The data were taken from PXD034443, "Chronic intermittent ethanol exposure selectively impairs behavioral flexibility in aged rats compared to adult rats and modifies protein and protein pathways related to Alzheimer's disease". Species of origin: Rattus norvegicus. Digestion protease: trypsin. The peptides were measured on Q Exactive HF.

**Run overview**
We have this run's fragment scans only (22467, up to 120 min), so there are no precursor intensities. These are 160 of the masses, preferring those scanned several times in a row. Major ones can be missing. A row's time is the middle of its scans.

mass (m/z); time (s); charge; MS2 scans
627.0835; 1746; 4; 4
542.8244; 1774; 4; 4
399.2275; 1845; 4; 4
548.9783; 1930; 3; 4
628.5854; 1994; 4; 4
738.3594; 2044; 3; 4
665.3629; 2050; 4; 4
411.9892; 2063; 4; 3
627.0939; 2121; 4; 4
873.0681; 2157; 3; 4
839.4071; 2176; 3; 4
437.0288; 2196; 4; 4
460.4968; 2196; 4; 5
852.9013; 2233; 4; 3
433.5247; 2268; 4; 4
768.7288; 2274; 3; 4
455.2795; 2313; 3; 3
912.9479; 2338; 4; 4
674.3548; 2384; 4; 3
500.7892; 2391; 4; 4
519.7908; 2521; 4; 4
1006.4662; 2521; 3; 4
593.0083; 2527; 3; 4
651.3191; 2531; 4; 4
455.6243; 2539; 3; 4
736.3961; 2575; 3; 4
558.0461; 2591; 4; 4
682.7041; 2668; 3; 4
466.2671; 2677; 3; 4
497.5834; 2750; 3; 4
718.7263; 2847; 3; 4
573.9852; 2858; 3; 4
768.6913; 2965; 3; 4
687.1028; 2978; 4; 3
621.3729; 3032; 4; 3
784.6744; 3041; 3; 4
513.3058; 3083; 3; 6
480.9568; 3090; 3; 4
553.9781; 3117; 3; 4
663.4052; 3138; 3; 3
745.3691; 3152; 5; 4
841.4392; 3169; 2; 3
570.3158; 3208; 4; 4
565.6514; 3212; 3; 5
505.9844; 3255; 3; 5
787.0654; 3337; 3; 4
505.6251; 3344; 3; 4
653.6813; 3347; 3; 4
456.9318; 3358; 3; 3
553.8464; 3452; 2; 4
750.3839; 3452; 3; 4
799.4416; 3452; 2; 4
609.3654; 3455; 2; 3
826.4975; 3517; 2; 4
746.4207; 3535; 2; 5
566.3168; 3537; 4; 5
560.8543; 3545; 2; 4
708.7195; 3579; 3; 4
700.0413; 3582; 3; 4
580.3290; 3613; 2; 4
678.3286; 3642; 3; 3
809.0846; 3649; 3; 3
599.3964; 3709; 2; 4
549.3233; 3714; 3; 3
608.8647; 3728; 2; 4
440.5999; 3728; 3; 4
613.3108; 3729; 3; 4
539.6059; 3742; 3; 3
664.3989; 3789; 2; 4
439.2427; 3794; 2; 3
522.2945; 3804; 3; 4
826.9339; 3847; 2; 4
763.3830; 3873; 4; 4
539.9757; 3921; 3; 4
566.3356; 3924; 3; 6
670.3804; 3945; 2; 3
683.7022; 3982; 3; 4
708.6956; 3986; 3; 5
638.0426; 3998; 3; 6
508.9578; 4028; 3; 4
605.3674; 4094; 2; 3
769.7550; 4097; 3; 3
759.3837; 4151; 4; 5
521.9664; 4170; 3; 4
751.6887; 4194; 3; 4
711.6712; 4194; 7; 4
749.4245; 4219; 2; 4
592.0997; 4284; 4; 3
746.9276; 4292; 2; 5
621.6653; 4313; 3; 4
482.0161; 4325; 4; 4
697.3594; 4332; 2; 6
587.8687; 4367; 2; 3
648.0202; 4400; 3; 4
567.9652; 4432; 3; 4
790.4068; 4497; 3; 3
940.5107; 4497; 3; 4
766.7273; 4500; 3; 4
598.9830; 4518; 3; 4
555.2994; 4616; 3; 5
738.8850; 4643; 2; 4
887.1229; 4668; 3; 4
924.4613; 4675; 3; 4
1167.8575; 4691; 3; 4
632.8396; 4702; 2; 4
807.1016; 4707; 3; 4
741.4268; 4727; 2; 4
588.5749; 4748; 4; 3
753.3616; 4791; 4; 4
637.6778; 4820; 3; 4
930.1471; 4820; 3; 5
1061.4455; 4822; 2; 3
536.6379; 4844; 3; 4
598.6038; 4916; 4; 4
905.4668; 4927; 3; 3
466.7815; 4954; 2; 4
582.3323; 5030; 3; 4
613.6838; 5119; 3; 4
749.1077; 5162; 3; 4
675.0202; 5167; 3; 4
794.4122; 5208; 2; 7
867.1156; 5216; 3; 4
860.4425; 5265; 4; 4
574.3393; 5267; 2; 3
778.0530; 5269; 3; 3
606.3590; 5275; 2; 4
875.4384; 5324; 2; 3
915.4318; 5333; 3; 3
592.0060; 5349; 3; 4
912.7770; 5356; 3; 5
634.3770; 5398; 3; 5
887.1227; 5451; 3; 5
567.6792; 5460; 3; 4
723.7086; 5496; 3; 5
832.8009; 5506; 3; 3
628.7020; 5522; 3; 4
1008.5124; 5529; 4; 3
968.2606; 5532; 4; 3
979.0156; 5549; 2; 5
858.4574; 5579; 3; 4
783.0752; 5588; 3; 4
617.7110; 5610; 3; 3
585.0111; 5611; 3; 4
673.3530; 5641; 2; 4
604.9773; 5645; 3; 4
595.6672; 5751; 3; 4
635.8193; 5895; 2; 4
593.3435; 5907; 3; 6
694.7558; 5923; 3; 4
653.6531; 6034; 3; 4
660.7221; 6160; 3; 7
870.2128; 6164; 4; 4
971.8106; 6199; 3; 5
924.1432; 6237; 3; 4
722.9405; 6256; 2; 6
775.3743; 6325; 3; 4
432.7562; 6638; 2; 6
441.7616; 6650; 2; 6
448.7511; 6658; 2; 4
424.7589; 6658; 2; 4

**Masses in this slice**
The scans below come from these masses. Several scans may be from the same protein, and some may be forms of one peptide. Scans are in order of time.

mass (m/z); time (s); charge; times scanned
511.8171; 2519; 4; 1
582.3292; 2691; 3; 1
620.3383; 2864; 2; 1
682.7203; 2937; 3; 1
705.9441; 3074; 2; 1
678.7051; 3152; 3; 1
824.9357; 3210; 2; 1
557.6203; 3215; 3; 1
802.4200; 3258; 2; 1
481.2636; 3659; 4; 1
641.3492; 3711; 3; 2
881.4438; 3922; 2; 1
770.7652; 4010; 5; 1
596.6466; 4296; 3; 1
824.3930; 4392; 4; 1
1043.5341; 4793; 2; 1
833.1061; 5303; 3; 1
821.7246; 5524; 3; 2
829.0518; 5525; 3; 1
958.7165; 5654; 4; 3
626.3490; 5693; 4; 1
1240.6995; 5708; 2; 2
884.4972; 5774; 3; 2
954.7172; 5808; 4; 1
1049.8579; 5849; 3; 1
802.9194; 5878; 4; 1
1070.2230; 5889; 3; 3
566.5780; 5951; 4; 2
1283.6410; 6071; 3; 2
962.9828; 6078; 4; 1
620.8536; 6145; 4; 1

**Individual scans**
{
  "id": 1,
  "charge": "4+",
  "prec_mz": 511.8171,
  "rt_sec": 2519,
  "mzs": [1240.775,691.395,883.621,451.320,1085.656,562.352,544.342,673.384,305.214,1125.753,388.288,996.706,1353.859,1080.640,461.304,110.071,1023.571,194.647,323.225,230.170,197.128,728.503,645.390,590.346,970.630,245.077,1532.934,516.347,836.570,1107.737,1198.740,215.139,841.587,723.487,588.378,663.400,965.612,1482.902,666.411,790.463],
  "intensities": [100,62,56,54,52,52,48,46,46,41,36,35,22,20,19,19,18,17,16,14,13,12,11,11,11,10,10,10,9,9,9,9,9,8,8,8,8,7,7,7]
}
Peaks accounted for: 451.32 (y1); 883.62 (y2); 996.71 (y3); 1125.75 (y4); 1240.78 (y5); 1353.86 (y6); 1482.90 (y7); 562.35 (b2); 691.40 (b3); 1107.74 (y4-H2O); 544.34 (b2-H2O); 673.38 (b3-H2O); 663.40 (a3); 245.08 (int DE); 790.46 (int K[TMTpro]ELD); 305.21 (cleaved tag)
Assignment: EK[TMTpro]ELDELK[TMTpro]K[TMTpro]
Confidence: 99%
From: Sodium/potassium-transporting ATPase subunit alpha-2 (Atp1a2, P06686)

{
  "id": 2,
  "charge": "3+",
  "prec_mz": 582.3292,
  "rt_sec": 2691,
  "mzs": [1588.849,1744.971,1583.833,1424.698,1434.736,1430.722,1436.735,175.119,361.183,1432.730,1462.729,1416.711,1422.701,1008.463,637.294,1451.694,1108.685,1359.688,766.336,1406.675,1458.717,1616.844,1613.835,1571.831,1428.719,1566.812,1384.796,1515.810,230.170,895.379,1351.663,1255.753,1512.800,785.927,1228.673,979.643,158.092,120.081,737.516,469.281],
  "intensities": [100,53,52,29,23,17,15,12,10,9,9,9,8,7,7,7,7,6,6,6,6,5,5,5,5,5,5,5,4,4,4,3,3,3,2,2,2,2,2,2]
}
Peaks accounted for: 175.12 (y1); 361.18 (y3); 637.29 (y5); 766.34 (y6); 895.38 (y7); 1008.46 (y8); 737.52 (b1); 979.64 (b3); 1108.69 (b4); 1255.75 (b5); 1384.80 (b6); 785.93 (b8++); 158.09 (y1-NH3); 1744.97 (prec); 120.08 (imm F)
Assignment: [TMTpro]-K[TMTpro]LEEFEGER
Confidence: 99%
From: Golgin A3 (Golga3, D3ZLD5)

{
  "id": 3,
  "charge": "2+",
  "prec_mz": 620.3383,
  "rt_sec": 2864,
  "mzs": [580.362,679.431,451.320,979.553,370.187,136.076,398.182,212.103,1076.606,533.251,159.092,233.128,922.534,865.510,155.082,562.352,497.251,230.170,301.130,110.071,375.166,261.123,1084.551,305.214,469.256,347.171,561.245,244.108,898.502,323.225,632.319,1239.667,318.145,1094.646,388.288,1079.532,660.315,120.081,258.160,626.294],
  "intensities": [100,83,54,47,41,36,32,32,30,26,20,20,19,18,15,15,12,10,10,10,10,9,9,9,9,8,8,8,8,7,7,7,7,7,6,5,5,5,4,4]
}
Peaks accounted for: 451.32 (y1); 580.36 (y2); 679.43 (y3); 865.51 (y4); 922.53 (y5); 979.55 (y6); 1076.61 (y7); 261.12 (b2); 318.15 (b3); 375.17 (b4); 561.25 (b5); 660.32 (b6); 562.35 (y2-H2O); 233.13 (a2); 347.17 (a4); 533.25 (a5); 632.32 (a6); 1239.67 (prec); 155.08 (int PG); 212.10 (int PGG); 244.11 (int GW); 301.13 (int GGW); 398.18 (int PGGW); 497.25 (int PGGWV); 626.29 (int PGGWVE); 136.08 (imm Y); 159.09 (imm W); 305.21 (cleaved tag)
Assignment: YPGGWVEK[TMTpro]
Confidence: 99%
From: Sodium/potassium-transporting ATPase subunit alpha-2 (Atp1a2, P06686)

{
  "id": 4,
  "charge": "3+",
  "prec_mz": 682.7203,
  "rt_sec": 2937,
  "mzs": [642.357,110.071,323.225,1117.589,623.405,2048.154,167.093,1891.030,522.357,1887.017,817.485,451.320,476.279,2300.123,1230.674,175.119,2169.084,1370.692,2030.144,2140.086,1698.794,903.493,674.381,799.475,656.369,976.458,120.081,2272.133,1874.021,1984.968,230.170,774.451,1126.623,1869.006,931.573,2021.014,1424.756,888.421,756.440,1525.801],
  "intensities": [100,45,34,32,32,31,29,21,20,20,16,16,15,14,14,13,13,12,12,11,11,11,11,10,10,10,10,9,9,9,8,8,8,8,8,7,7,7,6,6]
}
Peaks accounted for: 451.32 (y1); 522.36 (y2); 623.41 (y3); 817.49 (y4); 476.28 (b2); 674.38 (b4); 799.48 (y4-H2O); 656.37 (b4-H2O); 110.07 (imm H)
Assignment: [TMTpro]-GNPTVEVDLH[Carbamidomethyl]TAK[TMTpro]
Confidence: 90%
From: Gamma-enolase (Eno2, P07323) (or a close relative)

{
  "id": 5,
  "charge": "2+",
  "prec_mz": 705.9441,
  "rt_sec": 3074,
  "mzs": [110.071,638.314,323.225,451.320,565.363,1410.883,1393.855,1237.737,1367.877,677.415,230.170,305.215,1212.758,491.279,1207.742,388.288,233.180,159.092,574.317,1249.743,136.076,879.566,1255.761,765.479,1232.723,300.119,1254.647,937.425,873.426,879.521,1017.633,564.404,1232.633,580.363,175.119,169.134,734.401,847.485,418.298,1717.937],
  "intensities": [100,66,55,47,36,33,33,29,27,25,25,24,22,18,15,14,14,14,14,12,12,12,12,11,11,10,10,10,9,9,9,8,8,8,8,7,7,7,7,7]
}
Peaks accounted for: 451.32 (y1); 564.40 (y2); 734.40 (b4); 847.49 (b5); 1410.88 (prec); 305.22 (cleaved tag)
Assignment: [TMTpro]-NLSDLLK[TMTpro]
Confidence: 45%

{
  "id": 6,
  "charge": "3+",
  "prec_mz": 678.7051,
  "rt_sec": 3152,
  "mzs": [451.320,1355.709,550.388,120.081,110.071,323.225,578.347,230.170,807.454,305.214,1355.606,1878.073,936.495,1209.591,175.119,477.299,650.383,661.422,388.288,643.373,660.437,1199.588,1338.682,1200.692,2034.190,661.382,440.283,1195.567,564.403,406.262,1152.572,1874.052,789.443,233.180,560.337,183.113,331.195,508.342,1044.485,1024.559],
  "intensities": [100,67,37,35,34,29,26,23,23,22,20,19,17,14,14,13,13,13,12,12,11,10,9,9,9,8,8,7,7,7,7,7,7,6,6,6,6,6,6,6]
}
Peaks accounted for: 451.32 (y1); 550.39 (y2); 1355.71 (y9); 406.26 (b1); 477.30 (b2); 578.35 (b3); 807.45 (b5); 936.50 (b6); 1152.57 (b8); 1209.59 (b9); 660.44 (y3-H2O); 661.42 (y3-NH3); 1338.68 (y9-NH3); 560.34 (b3-H2O); 661.38 (b4-H2O); 789.44 (b5-H2O); 120.08 (imm F); 305.21 (cleaved tag)
Assignment: [TMTpro]-TATTQETDGFQVK[TMTpro]
Confidence: 99%
From: SWI/SNF related, matrix associated, actin dependent regulator of chromatin, subfamily d, member 1 (Smarcd1, D3ZBS9)

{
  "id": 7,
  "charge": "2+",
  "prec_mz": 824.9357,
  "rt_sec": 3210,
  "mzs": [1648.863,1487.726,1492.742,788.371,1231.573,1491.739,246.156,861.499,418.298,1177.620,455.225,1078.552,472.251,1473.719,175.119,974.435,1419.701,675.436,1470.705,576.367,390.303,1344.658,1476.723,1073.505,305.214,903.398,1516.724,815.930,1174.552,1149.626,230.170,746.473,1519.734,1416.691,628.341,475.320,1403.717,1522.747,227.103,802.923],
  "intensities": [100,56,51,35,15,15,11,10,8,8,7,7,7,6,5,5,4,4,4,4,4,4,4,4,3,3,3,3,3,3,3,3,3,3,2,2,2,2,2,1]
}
Peaks accounted for: 175.12 (y1); 246.16 (y2); 472.25 (y4); 628.34 (y6); 788.37 (y7); 903.40 (y8); 974.44 (y9); 1073.51 (y10); 1174.55 (y11); 1231.57 (y12); 418.30 (b1); 475.32 (b2); 576.37 (b3); 675.44 (b4); 746.47 (b5); 861.50 (b6); 1078.55 (b8); 1177.62 (b9); 1403.72 (b11); 455.23 (y4-NH3); 390.30 (a1); 1149.63 (a9); 815.93 (prec-H2O++); 1648.86 (prec); 305.21 (cleaved tag)
Assignment: [TMTpro]-LGTVADC[Carbamidomethyl]GVPEAR
Confidence: 99%
From: Succinate-semialdehyde dehydrogenase, mitochondrial (Aldh5a1, P51650)

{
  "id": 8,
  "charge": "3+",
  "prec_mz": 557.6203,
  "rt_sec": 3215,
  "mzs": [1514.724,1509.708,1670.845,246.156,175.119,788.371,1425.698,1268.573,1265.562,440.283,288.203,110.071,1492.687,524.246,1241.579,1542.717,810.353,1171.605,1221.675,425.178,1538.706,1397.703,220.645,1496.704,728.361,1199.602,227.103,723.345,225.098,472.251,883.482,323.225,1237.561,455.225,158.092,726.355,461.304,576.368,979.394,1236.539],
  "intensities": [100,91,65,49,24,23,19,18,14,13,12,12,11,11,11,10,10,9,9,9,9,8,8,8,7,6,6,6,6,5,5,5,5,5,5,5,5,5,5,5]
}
Peaks accounted for: 175.12 (y1); 246.16 (y2); 472.25 (y4); 788.37 (y7); 576.37 (b3); 883.48 (b6); 1199.60 (b9); 1425.70 (b11); 158.09 (y1-NH3); 455.23 (y4-NH3); 979.39 (y9-NH3); 1236.54 (y12-NH3); 1171.61 (a9); 1397.70 (a11); 1670.85 (prec)
Assignment: [TMTpro]-LGTVADC[Carbamidomethyl]GVPEAR with a sodium ion in place of a proton (+21.982 Da); the site is not settled
Confidence: 40%
From: Succinate-semialdehyde dehydrogenase, mitochondrial (Aldh5a1, P51650), if the peptide is right

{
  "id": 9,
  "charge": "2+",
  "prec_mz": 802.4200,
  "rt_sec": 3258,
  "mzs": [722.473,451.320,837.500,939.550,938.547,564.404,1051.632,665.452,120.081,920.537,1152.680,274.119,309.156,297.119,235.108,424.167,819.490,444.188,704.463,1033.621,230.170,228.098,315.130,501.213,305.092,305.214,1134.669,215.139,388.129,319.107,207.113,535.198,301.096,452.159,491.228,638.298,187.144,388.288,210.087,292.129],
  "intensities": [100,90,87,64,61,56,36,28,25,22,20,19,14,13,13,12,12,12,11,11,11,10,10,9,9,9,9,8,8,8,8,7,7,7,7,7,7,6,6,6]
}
Peaks accounted for: 451.32 (y1); 564.40 (y2); 665.45 (y3); 722.47 (y4); 837.50 (y5); 938.55 (y6); 1051.63 (y7); 1152.68 (y8); 235.11 (b2); 292.13 (b3); 452.16 (b4); 704.46 (y4-H2O); 819.49 (y5-H2O); 920.54 (y6-H2O); 1033.62 (y7-H2O); 1134.67 (y8-H2O); 274.12 (b3-H2O); 535.20 (b5-H2O); 207.11 (a2); 424.17 (a4); 187.14 (int TL-CO); 215.14 (int TL); 301.10 (int GC[Carbamidomethyl]T-H2O); 305.09 (int SGC[Carbamidomethyl]); 319.11 (int GC[Carbamidomethyl]T); 120.08 (imm F); 305.21 (cleaved tag); 939.55 (y6 M+1)
Assignment: FSGC[Carbamidomethyl]TLTDGTLK[TMTpro]
Confidence: 99%
From: Vacuolar protein sorting-associated protein 53 homolog (Vps53, A6HGU5)

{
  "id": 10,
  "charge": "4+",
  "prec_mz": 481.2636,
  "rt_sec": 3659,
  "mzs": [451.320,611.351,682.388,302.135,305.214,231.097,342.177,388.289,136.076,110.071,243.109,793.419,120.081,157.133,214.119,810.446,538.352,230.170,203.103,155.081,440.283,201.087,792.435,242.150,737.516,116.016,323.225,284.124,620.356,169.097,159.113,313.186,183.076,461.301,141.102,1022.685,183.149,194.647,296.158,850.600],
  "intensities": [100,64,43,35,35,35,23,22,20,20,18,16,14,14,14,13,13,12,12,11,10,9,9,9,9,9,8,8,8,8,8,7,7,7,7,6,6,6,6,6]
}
Peaks accounted for: 451.32 (y1); 611.35 (y2); 682.39 (y3); 810.45 (y4); 214.12 (b2); 342.18 (b3); 792.44 (y4-H2O); 793.42 (y4-NH3); 284.12 (int TEA-H2O); 302.14 (int TEA); 313.19 (int AIQ); 305.21 (cleaved tag)
Assignment: VNQIGSVTEAIQAC[Carbamidomethyl]K[TMTpro]
Confidence: 90%
From: Gamma-enolase (Eno2, P07323)

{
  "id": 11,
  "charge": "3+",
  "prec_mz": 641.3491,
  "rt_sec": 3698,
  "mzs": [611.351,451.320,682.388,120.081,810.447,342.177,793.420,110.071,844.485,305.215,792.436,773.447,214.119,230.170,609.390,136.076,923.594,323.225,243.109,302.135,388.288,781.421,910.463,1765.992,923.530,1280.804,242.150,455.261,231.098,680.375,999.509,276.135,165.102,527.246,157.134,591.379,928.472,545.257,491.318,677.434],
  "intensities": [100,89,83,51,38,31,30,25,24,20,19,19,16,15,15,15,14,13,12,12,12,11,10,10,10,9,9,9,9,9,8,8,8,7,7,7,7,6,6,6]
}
Same neutral mass as scan 10, in a different charge state. The peaks in common include that scan's b2, b3, y1, y2, y3 and y4.
Peaks accounted for: 451.32 (y1); 611.35 (y2); 682.39 (y3); 810.45 (y4); 923.53 (y5); 214.12 (b2); 342.18 (b3); 455.26 (b4); 928.47 (b9); 999.51 (b10); 792.44 (y4-H2O); 793.42 (y4-NH3); 680.38 (b7-H2O); 781.42 (b8-H2O); 910.46 (b9-H2O); 231.10 (int TE); 242.15 (int QI); 243.11 (int NQ); 302.14 (int TEA); 305.22 (cleaved tag)
Assignment: VNQIGSVTEAIQAC[Carbamidomethyl]K[TMTpro]
Confidence: 99%
From: Gamma-enolase (Eno2, P07323)

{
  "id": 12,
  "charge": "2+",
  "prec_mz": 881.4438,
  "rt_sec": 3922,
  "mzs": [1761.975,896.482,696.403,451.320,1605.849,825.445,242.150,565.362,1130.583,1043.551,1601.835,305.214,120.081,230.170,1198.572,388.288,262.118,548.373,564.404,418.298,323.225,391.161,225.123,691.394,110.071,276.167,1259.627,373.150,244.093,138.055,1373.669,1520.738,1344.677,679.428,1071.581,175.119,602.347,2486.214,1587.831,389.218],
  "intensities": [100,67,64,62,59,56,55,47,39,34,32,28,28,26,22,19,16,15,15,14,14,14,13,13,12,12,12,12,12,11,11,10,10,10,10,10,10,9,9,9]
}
Peaks accounted for: 451.32 (y1); 565.36 (y2); 696.40 (y3); 825.45 (y4); 896.48 (y5); 1043.55 (y6); 1130.58 (y7); 1259.63 (y8); 1373.67 (y9); 1520.74 (y10); 242.15 (b2); 389.22 (b3); 225.12 (b2-NH3); 244.09 (int NE); 262.12 (int FN); 373.15 (int FNE-H2O); 391.16 (int FNE); 120.08 (imm F); 305.21 (cleaved tag)
Assignment: IQFNESFAEMNK[TMTpro]
Confidence: 99%
From: Cytochrome c oxidase subunit 4 isoform 1, mitochondrial (Cox4i1, P10888)

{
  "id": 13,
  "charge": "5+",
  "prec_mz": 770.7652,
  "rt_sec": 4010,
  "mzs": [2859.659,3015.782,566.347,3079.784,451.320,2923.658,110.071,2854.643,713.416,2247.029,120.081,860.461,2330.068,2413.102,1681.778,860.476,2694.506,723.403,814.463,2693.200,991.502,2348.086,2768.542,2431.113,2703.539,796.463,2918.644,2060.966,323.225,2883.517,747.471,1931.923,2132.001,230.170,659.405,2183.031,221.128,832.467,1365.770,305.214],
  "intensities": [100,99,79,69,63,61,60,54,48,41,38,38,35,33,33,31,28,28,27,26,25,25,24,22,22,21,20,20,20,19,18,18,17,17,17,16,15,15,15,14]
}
Peaks accounted for: 451.32 (y1); 566.35 (y2); 713.42 (y3); 814.46 (y4); 723.40 (b4); 860.46 (b5); 991.50 (b6); 1681.78 (b11); 1931.92 (b13); 2060.97 (b14); 2132.00 (b15); 2247.03 (b16); 2348.09 (b17); 2693.20 (b20); 659.41 (b4-CH4SO); 796.46 (b5-CH4SO); 2183.03 (b16-CH4SO); 2330.07 (b17-H2O); 2431.11 (b18-H2O); 832.47 (a5); 110.07 (imm H); 120.08 (imm F); 305.21 (cleaved tag)
Assignment: [TMTpro]-M[Oxidation]TVAHMWFDNQIHEADTTEDQSGATFDK[TMTpro]
Confidence: 99%
From: Sodium/potassium-transporting ATPase subunit alpha-2 (Atp1a2, P06686)

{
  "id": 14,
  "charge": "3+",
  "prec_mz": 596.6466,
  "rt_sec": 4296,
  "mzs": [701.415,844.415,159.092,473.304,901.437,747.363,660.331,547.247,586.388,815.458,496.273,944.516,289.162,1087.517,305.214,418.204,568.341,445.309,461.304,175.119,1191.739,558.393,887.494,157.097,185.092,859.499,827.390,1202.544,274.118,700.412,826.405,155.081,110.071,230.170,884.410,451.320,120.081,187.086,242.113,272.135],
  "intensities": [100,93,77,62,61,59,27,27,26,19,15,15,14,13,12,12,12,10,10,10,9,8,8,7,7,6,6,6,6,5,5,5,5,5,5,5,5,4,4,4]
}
Peaks accounted for: 175.12 (y1); 289.16 (y2); 418.20 (y3); 547.25 (y4); 660.33 (y5); 747.36 (y6); 844.42 (y7); 901.44 (y8); 1087.52 (y9); 1202.54 (y10); 473.30 (b2); 586.39 (b3); 701.42 (b4); 887.49 (b5); 944.52 (b6); 272.14 (y2-NH3); 826.41 (y7-H2O); 827.39 (y7-NH3); 884.41 (y8-NH3); 445.31 (a2); 558.39 (a3); 859.50 (a5); 155.08 (int GP); 157.10 (int PS-CO); 185.09 (int PS); 242.11 (int GPS); 159.09 (imm W); 305.21 (cleaved tag)
Assignment: [TMTpro]-PAIDWGPSLEENR
Confidence: 99%
From: Sodium-dependent proline transporter (Slc6a7, P28573)

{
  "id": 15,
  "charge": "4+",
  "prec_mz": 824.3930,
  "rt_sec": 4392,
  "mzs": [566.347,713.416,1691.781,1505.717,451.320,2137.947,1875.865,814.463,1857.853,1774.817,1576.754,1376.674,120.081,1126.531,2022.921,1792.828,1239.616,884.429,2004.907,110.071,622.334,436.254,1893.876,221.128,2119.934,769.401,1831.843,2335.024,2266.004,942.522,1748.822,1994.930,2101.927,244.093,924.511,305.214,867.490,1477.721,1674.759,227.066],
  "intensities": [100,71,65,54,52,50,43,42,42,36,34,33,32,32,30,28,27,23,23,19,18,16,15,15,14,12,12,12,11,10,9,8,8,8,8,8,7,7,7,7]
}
Compared with scan 13, the neutral mass is about 555.25 Da lighter. Recurring here: scan 13's y1, y2, y3 and y4. Shifted by that mass: that scan's b6 to 436.25 (b1 here), b11 to 1126.53 (b6 here), b13 to 1376.67 (b8 here), b14 to 1505.72 (b9 here), b15 to 1576.75 (b10 here).
Peaks accounted for: 451.32 (y1); 566.35 (y2); 713.42 (y3); 814.46 (y4); 942.52 (y6); 436.25 (b1); 622.33 (b2); 769.40 (b3); 884.43 (b4); 1126.53 (b6); 1239.62 (b7); 1376.67 (b8); 1505.72 (b9); 1576.75 (b10); 1691.78 (b11); 1792.83 (b12); 1893.88 (b13); 2022.92 (b14); 2137.95 (b15); 2266.00 (b16); 867.49 (y5-H2O); 924.51 (y6-H2O); 1674.76 (b11-NH3); 1774.82 (b12-H2O); 1875.87 (b13-H2O); 2004.91 (b14-H2O); 2119.93 (b15-H2O); 2335.02 (b17-H2O); 1477.72 (a9); 1994.93 (a14); 244.09 (int DQ); 110.07 (imm H); 120.08 (imm F); 305.21 (cleaved tag)
Assignment: [TMTpro]-MWFDNQIHEADTTEDQSGATFDK[TMTpro]
Confidence: 99%
From: Sodium/potassium-transporting ATPase subunit alpha-2 (Atp1a2, P06686)

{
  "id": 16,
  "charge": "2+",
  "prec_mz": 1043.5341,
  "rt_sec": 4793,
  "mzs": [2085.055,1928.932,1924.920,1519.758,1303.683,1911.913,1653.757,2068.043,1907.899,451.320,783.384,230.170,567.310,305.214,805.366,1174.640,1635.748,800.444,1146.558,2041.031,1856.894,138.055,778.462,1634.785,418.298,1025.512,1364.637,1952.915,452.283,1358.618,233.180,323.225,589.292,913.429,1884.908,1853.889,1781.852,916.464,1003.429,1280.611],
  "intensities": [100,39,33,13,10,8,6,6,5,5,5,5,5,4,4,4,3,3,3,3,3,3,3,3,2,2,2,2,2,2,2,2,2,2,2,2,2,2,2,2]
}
Peaks accounted for: 451.32 (y1); 800.44 (y4); 1174.64 (y7); 1303.68 (y8); 1519.76 (y10); 1634.79 (y11); 452.28 (b1); 567.31 (b2); 783.38 (b4); 1025.51 (b6); 1635.75 (b11); 305.21 (cleaved tag)
Assignment: [TMTpro]-FDTDELNFPTEK[TMTpro] with a sodium ion in place of a proton (+21.982 Da); the site is not settled
Confidence: 90%
From: Sodium/potassium-transporting ATPase subunit alpha-2 (Atp1a2, P06686)

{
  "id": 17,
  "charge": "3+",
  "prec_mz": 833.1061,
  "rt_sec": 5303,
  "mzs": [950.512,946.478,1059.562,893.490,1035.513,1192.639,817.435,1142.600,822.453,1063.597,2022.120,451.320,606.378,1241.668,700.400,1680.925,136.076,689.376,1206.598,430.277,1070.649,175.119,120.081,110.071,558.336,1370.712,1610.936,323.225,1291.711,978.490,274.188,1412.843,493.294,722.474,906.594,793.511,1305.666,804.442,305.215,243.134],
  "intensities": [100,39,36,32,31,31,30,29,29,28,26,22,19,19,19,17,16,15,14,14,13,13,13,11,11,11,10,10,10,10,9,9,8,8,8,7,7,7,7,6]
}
Peaks accounted for: 175.12 (y1); 274.19 (y2); 430.28 (y4); 558.34 (y5); 689.38 (y6); 817.44 (y7); 946.48 (y8); 1059.56 (y9); 1206.60 (y10); 1305.67 (y11); 493.29 (b2); 606.38 (b3); 822.45 (b5); 893.49 (b6); 950.51 (b7); 1063.60 (b8); 1192.64 (b9); 1291.71 (b10); 1142.60 (y10-CH4SO); 1241.67 (y11-CH4SO); 1370.71 (y12-CH4SO); 804.44 (b5-H2O); 243.13 (int LE); 305.22 (cleaved tag)
Assignment: [TMTpro]-STITDAGLEVM[Oxidation]LEQMQGVVR
Confidence: 99%
From: F-box/LRR-repeat protein 16 (Fbxl16, Q5MJ12)

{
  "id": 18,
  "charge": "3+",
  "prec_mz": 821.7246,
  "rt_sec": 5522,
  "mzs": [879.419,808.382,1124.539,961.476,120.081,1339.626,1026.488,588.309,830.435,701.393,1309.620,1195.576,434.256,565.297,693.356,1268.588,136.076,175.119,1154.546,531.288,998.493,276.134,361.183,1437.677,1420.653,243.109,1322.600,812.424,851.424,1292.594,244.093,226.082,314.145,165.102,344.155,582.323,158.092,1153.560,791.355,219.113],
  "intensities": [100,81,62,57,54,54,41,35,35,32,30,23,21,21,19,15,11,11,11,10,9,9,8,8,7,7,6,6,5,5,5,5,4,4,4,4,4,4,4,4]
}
Peaks accounted for: 175.12 (y1); 361.18 (y3); 531.29 (y5); 588.31 (y6); 701.39 (y7); 830.44 (y8); 961.48 (y9); 1124.54 (y10); 1195.58 (y11); 1309.62 (y12); 1437.68 (y13); 434.26 (b1); 565.30 (b2); 693.36 (b3); 808.38 (b4); 879.42 (b5); 1026.49 (b6); 1154.55 (b7); 1268.59 (b8); 1339.63 (b9); 158.09 (y1-NH3); 344.16 (y3-NH3); 812.42 (y8-H2O); 1292.59 (y12-NH3); 1420.65 (y13-NH3); 791.36 (b4-NH3); 1322.60 (b9-NH3); 851.42 (a5); 998.49 (a6); 219.11 (int AF); 243.11 (int QN); 244.09 (int QD); 276.13 (int FQ); 314.15 (int QNA); 120.08 (imm F); 136.08 (imm Y)
Assignment: [TMTpro]-EMQDAFQNAYMELGGLGER
Confidence: 99%
From: Sodium/potassium-transporting ATPase subunit alpha-2 (Atp1a2, P06686)

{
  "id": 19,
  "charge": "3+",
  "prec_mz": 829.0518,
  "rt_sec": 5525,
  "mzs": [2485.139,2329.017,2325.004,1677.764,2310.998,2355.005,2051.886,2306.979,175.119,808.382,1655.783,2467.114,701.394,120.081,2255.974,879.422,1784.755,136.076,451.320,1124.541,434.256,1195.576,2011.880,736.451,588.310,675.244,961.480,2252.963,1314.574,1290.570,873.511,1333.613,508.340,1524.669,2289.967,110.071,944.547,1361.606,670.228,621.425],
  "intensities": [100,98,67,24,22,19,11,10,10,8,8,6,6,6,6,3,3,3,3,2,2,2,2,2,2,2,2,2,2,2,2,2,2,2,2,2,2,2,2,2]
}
Peaks accounted for: none
Assignment: no peptide assigned

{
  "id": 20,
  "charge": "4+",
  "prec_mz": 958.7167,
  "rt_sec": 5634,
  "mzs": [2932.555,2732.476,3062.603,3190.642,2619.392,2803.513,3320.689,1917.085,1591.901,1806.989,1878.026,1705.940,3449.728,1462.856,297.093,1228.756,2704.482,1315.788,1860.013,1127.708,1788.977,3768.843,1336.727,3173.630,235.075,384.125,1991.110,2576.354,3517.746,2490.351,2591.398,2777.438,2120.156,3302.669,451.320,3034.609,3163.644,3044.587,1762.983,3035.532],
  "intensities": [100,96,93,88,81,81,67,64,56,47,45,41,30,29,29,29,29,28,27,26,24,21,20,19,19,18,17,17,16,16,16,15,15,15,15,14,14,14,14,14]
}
Peaks accounted for: 297.09 (y2); 384.13 (y3); 1127.71 (b5); 1228.76 (b6); 1315.79 (b7); 1462.86 (b8); 1591.90 (b9); 1705.94 (b10); 1806.99 (b11); 1878.03 (b12); 1991.11 (b13); 2120.16 (b14); 2490.35 (b17); 2619.39 (b18); 2732.48 (b19); 2803.51 (b20); 2932.56 (b21); 3190.64 (b23); 1788.98 (b11-H2O); 1860.01 (b12-H2O); 3044.59 (b22-NH3); 3173.63 (b23-NH3); 3302.67 (b24-NH3); 3517.75 (b26-H2O); 2591.40 (a18); 2704.48 (a19); 235.08 (int SM[Oxidation])
Assignment: [TMTpro]-K[TMTpro]YGGITSFENTAIEVDREIAEEEEESM[Oxidation]M
Confidence: 85%
Alternative assignments: [TMTpro]-K[TMTpro]YGGITSFENTAIEVDREIAEEEEESMM[Oxidation], probability 15%
Localization is not certain.
From: Sodium-dependent proline transporter (Slc6a7, P28573)

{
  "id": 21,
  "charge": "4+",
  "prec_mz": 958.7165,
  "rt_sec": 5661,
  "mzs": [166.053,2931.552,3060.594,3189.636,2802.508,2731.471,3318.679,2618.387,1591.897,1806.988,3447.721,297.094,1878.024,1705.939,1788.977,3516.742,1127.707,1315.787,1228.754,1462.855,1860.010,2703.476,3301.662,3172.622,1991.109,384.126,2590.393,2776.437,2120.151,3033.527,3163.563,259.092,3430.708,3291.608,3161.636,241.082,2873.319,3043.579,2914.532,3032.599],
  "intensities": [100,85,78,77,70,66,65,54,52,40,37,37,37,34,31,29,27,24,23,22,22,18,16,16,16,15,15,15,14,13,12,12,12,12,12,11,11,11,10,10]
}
Same precursor as scan 20 and at about the same time. A modification may sit on another residue here, which would move the fragments between the two sites. The peaks in common include scan 20's b9, b10, b11, b12, b13, b14, y2 and y3.
Peaks accounted for: 166.05 (y1); 297.09 (y2); 384.13 (y3); 1127.71 (b5); 1228.75 (b6); 1315.79 (b7); 1462.86 (b8); 1591.90 (b9); 1705.94 (b10); 1806.99 (b11); 1878.02 (b12); 1991.11 (b13); 2120.15 (b14); 1788.98 (b11-H2O); 1860.01 (b12-H2O); 2914.53 (b21-H2O); 3043.58 (b22-H2O); 3172.62 (b23-H2O); 3301.66 (b24-H2O); 3430.71 (b25-H2O); 241.08 (int EE-H2O); 259.09 (int EE)
Assignment: [TMTpro]-K[TMTpro]YGGITSFENTAIEVDREIAEEEEESMM[Oxidation]
Confidence: 80%
Alternative assignments: [TMTpro]-K[TMTpro]YGGITSFENTAIEVDREIAEEEEESM[Oxidation]M, probability 10%
Localization is not certain.
From: Sodium-dependent proline transporter (Slc6a7, P28573)

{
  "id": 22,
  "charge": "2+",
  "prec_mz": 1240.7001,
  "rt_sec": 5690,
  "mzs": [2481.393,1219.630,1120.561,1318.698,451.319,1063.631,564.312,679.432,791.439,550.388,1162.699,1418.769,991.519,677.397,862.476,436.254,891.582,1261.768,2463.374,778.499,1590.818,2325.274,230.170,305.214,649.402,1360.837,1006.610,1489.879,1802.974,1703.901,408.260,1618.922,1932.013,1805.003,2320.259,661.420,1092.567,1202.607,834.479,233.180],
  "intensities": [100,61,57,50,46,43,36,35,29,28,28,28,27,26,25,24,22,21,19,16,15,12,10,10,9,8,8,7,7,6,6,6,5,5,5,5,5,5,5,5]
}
Peaks accounted for: 451.32 (y1); 550.39 (y2); 679.43 (y3); 778.50 (y4); 891.58 (y5); 1006.61 (y6); 1063.63 (y7); 1162.70 (y8); 1261.77 (y9); 1360.84 (y10); 1489.88 (y11); 1618.92 (y12); 436.25 (b1); 564.31 (b2); 677.40 (b3); 791.44 (b4); 862.48 (b5); 991.52 (b6); 1120.56 (b7); 1219.63 (b8); 1318.70 (b9); 661.42 (y3-H2O); 1202.61 (b8-NH3); 408.26 (a1); 649.40 (a3); 834.48 (a5); 1092.57 (a7); 305.21 (cleaved tag)
Assignment: [TMTpro]-MQINAEEVVVGDLVEVK[TMTpro]
Confidence: 99%
From: Sodium/potassium-transporting ATPase subunit alpha-2 (Atp1a2, P06686)

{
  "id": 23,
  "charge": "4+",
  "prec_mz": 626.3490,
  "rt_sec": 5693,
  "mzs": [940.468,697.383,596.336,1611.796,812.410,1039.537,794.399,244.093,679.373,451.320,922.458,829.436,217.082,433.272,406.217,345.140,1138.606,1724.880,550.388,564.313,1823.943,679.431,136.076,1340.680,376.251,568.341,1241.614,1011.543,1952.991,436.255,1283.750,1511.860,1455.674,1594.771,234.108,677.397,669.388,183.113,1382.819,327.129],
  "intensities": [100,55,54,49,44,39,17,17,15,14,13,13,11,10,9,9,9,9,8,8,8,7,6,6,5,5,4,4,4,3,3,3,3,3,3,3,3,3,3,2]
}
Against scan 22, the neutral mass is about 21.98 Da heavier. The peaks in common include scan 22's b1, b2, b3, y1, y2 and y3. Shifted by that mass: scan 22's b8 to 1241.61, b9 to 1340.68, y11 to 1511.86.
Peaks accounted for: 451.32 (y1); 550.39 (y2); 679.43 (y3); 1511.86 (y11); 436.26 (b1); 564.31 (b2); 677.40 (b3); 1241.61 (b8); 1340.68 (b9); 1611.80 (b12); 1724.88 (b13); 1823.94 (b14); 1952.99 (b15); 1594.77 (b12-NH3)
Assignment: [TMTpro]-MQINAEEVVVGDLVEVK[TMTpro] with a sodium ion in place of a proton (+21.982 Da) (unlocalised)
Confidence: 90%
From: Sodium/potassium-transporting ATPase subunit alpha-2 (Atp1a2, P06686)

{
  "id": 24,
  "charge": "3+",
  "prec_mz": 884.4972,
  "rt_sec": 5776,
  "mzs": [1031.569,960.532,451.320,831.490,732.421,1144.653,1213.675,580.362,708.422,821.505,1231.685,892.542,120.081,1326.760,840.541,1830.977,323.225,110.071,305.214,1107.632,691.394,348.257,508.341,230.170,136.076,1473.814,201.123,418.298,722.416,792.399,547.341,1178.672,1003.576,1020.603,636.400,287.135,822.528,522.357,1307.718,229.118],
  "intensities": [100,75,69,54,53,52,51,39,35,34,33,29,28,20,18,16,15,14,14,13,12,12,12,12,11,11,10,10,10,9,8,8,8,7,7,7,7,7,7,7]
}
Peaks accounted for: 451.32 (y1); 580.36 (y2); 708.42 (y3); 821.51 (y4); 892.54 (y5); 1020.60 (y6); 1107.63 (y7); 1178.67 (y8); 1307.72 (y9); 418.30 (b1); 547.34 (b2); 732.42 (b4); 831.49 (b5); 960.53 (b6); 1031.57 (b7); 1144.65 (b8); 1231.69 (b9); 1473.81 (b11); 1830.98 (b15); 691.39 (y3-NH3); 1003.58 (y6-NH3); 1213.68 (b9-H2O); 1326.76 (b10-H2O); 201.12 (int LS); 229.12 (int VE); 287.14 (int ASQ); 305.21 (cleaved tag)
Assignment: [TMTpro]-LEGQVEALSLEASQALQEK[TMTpro]
Confidence: 99%
From: Golgin A3 (Golga3, D3ZLD5)

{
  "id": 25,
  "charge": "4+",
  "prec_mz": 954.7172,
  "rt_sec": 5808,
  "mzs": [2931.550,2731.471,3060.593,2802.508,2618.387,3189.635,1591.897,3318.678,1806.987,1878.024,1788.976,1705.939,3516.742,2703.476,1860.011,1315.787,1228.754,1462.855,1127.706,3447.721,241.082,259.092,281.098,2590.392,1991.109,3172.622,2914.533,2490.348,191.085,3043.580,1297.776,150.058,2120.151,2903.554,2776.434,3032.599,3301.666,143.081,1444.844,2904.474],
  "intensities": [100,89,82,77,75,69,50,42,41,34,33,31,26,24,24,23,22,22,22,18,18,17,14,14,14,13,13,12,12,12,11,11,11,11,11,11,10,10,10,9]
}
Relative to scan 20, the neutral mass is about 16.00 Da lighter. Recurring here: that scan's b8, b9, b10, b11, b12, b13, b14 and b17. Shifted by that mass: scan 20's y2 to 281.10.
Peaks accounted for: 150.06 (y1); 281.10 (y2); 1127.71 (b5); 1228.75 (b6); 1315.79 (b7); 1462.86 (b8); 1591.90 (b9); 1705.94 (b10); 1806.99 (b11); 1878.02 (b12); 1991.11 (b13); 2120.15 (b14); 2490.35 (b17); 1297.78 (b7-H2O); 1444.84 (b8-H2O); 1788.98 (b11-H2O); 1860.01 (b12-H2O); 2914.53 (b21-H2O); 3043.58 (b22-H2O); 3172.62 (b23-H2O); 3301.67 (b24-H2O)
Assignment: [TMTpro]-K[TMTpro]YGGITSFENTAIEVDREIAEEEEESMM
Confidence: 90%
From: Sodium-dependent proline transporter (Slc6a7, P28573)

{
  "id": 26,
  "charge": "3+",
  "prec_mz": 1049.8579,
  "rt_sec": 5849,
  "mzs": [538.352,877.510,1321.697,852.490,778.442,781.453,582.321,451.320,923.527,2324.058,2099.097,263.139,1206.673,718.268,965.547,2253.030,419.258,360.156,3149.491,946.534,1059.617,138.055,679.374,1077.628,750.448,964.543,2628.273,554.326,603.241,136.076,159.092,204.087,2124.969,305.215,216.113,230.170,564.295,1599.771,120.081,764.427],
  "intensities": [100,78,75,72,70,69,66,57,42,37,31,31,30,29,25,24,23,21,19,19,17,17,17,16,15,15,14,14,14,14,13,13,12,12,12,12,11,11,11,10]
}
Peaks accounted for: none
Assignment: unknown

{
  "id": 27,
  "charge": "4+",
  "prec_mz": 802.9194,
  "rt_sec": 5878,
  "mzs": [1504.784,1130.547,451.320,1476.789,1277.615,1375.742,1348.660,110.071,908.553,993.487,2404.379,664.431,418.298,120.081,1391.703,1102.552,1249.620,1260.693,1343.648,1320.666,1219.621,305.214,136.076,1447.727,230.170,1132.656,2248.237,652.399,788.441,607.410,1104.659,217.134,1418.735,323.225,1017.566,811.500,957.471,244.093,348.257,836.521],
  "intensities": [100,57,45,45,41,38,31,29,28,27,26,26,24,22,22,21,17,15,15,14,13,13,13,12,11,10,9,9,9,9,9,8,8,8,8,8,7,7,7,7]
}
Peaks accounted for: 451.32 (y1); 607.41 (y3); 664.43 (y4); 811.50 (y5); 908.55 (y6); 957.47 (b9); 120.08 (imm F); 305.21 (cleaved tag)
Assignment: VAEQLEVGMVGVNEGLISSVEC[Carbamidomethyl]PFGGVK[TMTpro]
Confidence: 60%
From: Succinate-semialdehyde dehydrogenase, mitochondrial (Aldh5a1, P51650), if the peptide is right

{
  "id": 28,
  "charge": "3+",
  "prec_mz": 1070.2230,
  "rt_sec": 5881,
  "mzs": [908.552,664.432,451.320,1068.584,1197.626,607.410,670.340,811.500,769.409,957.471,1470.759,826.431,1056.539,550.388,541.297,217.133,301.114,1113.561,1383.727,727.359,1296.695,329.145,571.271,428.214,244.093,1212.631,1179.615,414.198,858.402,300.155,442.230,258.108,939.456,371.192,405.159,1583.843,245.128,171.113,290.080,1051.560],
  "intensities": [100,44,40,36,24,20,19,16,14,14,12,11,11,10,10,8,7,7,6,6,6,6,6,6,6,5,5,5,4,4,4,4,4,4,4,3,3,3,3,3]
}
Peaks accounted for: 451.32 (y1); 550.39 (y2); 607.41 (y3); 664.43 (y4); 811.50 (y5); 908.55 (y6); 1068.58 (y7); 1197.63 (y8); 1296.70 (y9); 1383.73 (y10); 1470.76 (y11); 1583.84 (y12); 171.11 (b2); 300.16 (b3); 428.21 (b4); 541.30 (b5); 670.34 (b6); 769.41 (b7); 826.43 (b8); 957.47 (b9); 1056.54 (b10); 1113.56 (b11); 1212.63 (b12); 1051.56 (y7-NH3); 1179.62 (y8-H2O); 939.46 (b9-H2O); 217.13 (int PF-CO); 244.09 (int NE); 245.13 (int PF); 258.11 (int EQ); 290.08 (int EC[Carbamidomethyl]); 301.11 (int NEG); 329.15 (int AEQ); 371.19 (int EQL); 405.16 (int C[Carbamidomethyl]PF); 414.20 (int NEGL); 442.23 (int AEQL)
Assignment: VAEQLEVGMVGVNEGLISSVEC[Carbamidomethyl]PFGGVK[TMTpro]
Confidence: 99%
From: Succinate-semialdehyde dehydrogenase, mitochondrial (Aldh5a1, P51650)

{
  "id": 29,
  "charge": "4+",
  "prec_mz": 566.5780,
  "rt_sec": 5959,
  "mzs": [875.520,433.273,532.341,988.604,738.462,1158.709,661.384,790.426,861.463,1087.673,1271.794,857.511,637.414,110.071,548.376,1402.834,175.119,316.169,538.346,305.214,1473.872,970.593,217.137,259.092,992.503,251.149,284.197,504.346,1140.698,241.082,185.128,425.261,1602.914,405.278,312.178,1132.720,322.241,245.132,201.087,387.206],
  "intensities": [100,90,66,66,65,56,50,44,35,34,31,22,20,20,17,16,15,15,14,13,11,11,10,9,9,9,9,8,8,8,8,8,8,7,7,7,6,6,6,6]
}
Peaks accounted for: 175.12 (y1); 312.18 (y2); 425.26 (y3); 538.35 (y4); 637.41 (y5); 738.46 (y6); 875.52 (y7); 988.60 (y8); 1087.67 (y9); 1158.71 (y10); 1271.79 (y11); 1402.83 (y12); 1473.87 (y13); 1602.91 (y14); 433.27 (b1); 532.34 (b2); 661.38 (b3); 790.43 (b4); 861.46 (b5); 992.50 (b6); 857.51 (y7-H2O); 970.59 (y8-H2O); 1140.70 (y10-H2O); 405.28 (a1); 504.35 (a2); 185.13 (int LA); 201.09 (int EA); 217.14 (int ML-CO); 241.08 (int EE-H2O); 245.13 (int ML); 251.15 (int LH); 259.09 (int EE); 284.20 (int LAV); 316.17 (int AML); 387.21 (int AMLA); 110.07 (imm H); 305.21 (cleaved tag)
Assignment: [TMTpro]-QVEEAMLAVLHTVLLHR
Confidence: 99%
From: Autophagy-related protein 101 (Atg101, Q6AY69)

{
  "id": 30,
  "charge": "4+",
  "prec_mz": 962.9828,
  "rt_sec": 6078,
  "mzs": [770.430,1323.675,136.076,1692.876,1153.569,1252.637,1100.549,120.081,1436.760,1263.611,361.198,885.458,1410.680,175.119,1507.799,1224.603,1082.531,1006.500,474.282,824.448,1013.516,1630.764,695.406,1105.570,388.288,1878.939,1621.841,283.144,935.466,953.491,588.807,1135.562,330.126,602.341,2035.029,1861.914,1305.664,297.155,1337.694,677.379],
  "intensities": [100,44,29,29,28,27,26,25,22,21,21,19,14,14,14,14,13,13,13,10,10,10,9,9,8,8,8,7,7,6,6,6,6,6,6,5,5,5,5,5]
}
Peaks accounted for: 175.12 (y1); 361.20 (y2); 474.28 (y3); 602.34 (y4); 770.43 (y6); 885.46 (y7); 1013.52 (y8); 1100.55 (y9); 1263.61 (y10); 1410.68 (y11); 1630.76 (y13); 695.41 (b3); 824.45 (b4); 953.49 (b5); 1082.53 (b6); 1153.57 (b7); 1252.64 (b8); 1323.68 (b9); 1436.76 (b10); 1507.80 (b11); 1621.84 (b12); 1692.88 (b13); 1878.94 (b15); 2035.03 (b17); 1135.56 (b7-H2O); 1305.66 (b9-H2O); 1861.91 (b15-NH3); 297.16 (int PAQ); 677.38 (int DK[TMTpro]E); 120.08 (imm F); 136.08 (imm Y)
Assignment: FDK[TMTpro]EEEAVAIANAADVGLAGYFYSQDPAQIWR
Confidence: 99%
From: Succinate-semialdehyde dehydrogenase, mitochondrial (Aldh5a1, P51650)

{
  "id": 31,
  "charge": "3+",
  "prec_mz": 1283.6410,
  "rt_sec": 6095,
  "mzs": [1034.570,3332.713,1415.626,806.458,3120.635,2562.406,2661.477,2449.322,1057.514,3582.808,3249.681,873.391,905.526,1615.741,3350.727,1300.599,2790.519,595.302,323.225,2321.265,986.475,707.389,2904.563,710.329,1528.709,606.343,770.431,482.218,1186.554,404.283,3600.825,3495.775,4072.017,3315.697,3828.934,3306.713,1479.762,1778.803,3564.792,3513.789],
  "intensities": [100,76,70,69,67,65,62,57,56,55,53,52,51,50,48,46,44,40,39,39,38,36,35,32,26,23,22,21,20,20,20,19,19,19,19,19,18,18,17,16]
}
Peaks accounted for: 770.43 (y6)
Assignment: FDK[TMTpro]EEEAVAIANAADVGLAGYFYSQDPAQIWR
Confidence: 60%
Alternative assignments: [TMTpro]-PITTSTEGEAASPTATTYTASGTSQANRYVGLSPR via the M+1 peak, probability 10%
More than one sequence is compatible with the scan.
From: Succinate-semialdehyde dehydrogenase, mitochondrial (Aldh5a1, P51650), if the peptide is right

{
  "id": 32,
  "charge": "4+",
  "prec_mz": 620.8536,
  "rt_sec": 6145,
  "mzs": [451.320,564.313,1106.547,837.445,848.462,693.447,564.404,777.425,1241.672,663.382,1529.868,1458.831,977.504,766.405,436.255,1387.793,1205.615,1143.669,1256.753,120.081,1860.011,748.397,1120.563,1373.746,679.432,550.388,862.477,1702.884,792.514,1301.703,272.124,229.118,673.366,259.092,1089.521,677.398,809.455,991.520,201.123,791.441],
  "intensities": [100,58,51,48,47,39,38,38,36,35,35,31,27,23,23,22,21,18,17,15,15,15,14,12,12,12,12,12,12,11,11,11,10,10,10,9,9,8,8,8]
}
Peaks accounted for: 451.32 (y1); 564.40 (y2); 693.45 (y3); 792.51 (y4); 436.26 (b1); 564.31 (b2); 663.38 (b3); 777.43 (b4); 848.46 (b5); 977.50 (b6); 1106.55 (b7); 1205.62 (b8); 1089.52 (b7-NH3); 201.12 (int EV-CO); 229.12 (int EV); 259.09 (int EE); 272.12 (int VGD)
Assignment: [TMTpro]-MQVNAEEVVVGDLVEIK[TMTpro]
Confidence: 90%
From: Sodium/potassium-transporting ATPase subunit alpha-3 (Atp1a3, P06687)

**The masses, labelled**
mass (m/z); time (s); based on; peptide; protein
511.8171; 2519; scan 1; EK[TMTpro]ELDELK[TMTpro]K[TMTpro]; Atp1a2
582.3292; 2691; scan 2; [TMTpro]-K[TMTpro]LEEFEGER; Golga3
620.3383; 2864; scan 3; YPGGWVEK[TMTpro]; Atp1a2
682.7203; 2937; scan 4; [TMTpro]-GNPTVEVDLH[Carbamidomethyl]TAK[TMTpro]; Eno2 (or a close relative)
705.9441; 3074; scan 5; [TMTpro]-NLSDLLK[TMTpro] (only a guess); -
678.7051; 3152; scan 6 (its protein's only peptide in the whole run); [TMTpro]-TATTQETDGFQVK[TMTpro]; Smarcd1 (rests on one peptide)
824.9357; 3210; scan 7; [TMTpro]-LGTVADC[Carbamidomethyl]GVPEAR; Aldh5a1
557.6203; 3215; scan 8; [TMTpro]-LGTVADC[Carbamidomethyl]GVPEAR with a sodium ion in place of a proton (+21.982 Da); the site is not settled (only a guess); Aldh5a1, if the peptide is right
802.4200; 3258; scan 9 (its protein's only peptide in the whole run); FSGC[Carbamidomethyl]TLTDGTLK[TMTpro]; Vps53 (rests on one peptide)
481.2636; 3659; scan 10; VNQIGSVTEAIQAC[Carbamidomethyl]K[TMTpro]; Eno2
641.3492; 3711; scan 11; VNQIGSVTEAIQAC[Carbamidomethyl]K[TMTpro]; Eno2
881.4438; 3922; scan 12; IQFNESFAEMNK[TMTpro]; Cox4i1
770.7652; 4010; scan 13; [TMTpro]-M[Oxidation]TVAHMWFDNQIHEADTTEDQSGATFDK[TMTpro]; Atp1a2
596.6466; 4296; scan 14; [TMTpro]-PAIDWGPSLEENR; Slc6a7
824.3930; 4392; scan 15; [TMTpro]-MWFDNQIHEADTTEDQSGATFDK[TMTpro]; Atp1a2
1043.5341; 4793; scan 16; [TMTpro]-FDTDELNFPTEK[TMTpro] with a sodium ion in place of a proton (+21.982 Da); the site is not settled; Atp1a2
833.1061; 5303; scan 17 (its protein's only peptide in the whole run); [TMTpro]-STITDAGLEVM[Oxidation]LEQMQGVVR; Fbxl16 (rests on one peptide)
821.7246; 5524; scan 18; [TMTpro]-EMQDAFQNAYMELGGLGER; Atp1a2
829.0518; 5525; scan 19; no label; -
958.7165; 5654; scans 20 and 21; [TMTpro]-K[TMTpro]YGGITSFENTAIEVDREIAEEEEESM[Oxidation]M (site uncertain); Slc6a7
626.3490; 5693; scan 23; [TMTpro]-MQINAEEVVVGDLVEVK[TMTpro] + a sodium ion in place of a proton (+21.982 Da) (site open); Atp1a2
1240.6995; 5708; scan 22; [TMTpro]-MQINAEEVVVGDLVEVK[TMTpro]; Atp1a2
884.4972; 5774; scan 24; [TMTpro]-LEGQVEALSLEASQALQEK[TMTpro]; Golga3
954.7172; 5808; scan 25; [TMTpro]-K[TMTpro]YGGITSFENTAIEVDREIAEEEEESMM; Slc6a7
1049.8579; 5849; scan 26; no label; -
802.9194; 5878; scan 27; VAEQLEVGMVGVNEGLISSVEC[Carbamidomethyl]PFGGVK[TMTpro] (uncertain); Aldh5a1, if the peptide is right
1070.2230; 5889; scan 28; VAEQLEVGMVGVNEGLISSVEC[Carbamidomethyl]PFGGVK[TMTpro]; Aldh5a1
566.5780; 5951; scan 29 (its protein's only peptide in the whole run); [TMTpro]-QVEEAMLAVLHTVLLHR; Atg101 (rests on one peptide)
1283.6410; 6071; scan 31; FDK[TMTpro]EEEAVAIANAADVGLAGYFYSQDPAQIWR (uncertain); Aldh5a1, if the peptide is right
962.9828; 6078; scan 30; FDK[TMTpro]EEEAVAIANAADVGLAGYFYSQDPAQIWR; Aldh5a1
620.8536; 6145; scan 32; [TMTpro]-MQVNAEEVVVGDLVEIK[TMTpro]; Atp1a3

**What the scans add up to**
- Scans 1, 3, 13, 15, 16, 18, 22 and 23: 7 peptides of Sodium/potassium-transporting ATPase subunit alpha-2 (Atp1a2, P06686). These scans cover residues 27-35, 176-192, 384-411, 530-548, 568-579 and 1009-1016 of its 1020 residues.
- Scans 2 and 24: 2 peptides of Golgin A3 (Golga3, D3ZLD5). These scans cover residues 413-431 and 669-677 of its 1487 residues.
- Scans 4, 10 and 11: 2 peptides of Gamma-enolase (Eno2, P07323). These scans cover residues 16-28 and 344-358 of its 434 residues. 1 of the peptides could also come from a close relative.
- Scans 7, 28 and 30: 3 peptides of Succinate-semialdehyde dehydrogenase, mitochondrial (Aldh5a1, P51650). These scans cover residues 75-87 and 437-496 of its 523 residues. Scans 8, 27 and 31 may belong here too.
- Scans 14, 20, 21 and 25: 2 peptides of Sodium-dependent proline transporter (Slc6a7, P28573). These scans cover residues 575-587 and 610-637 of its 637 residues.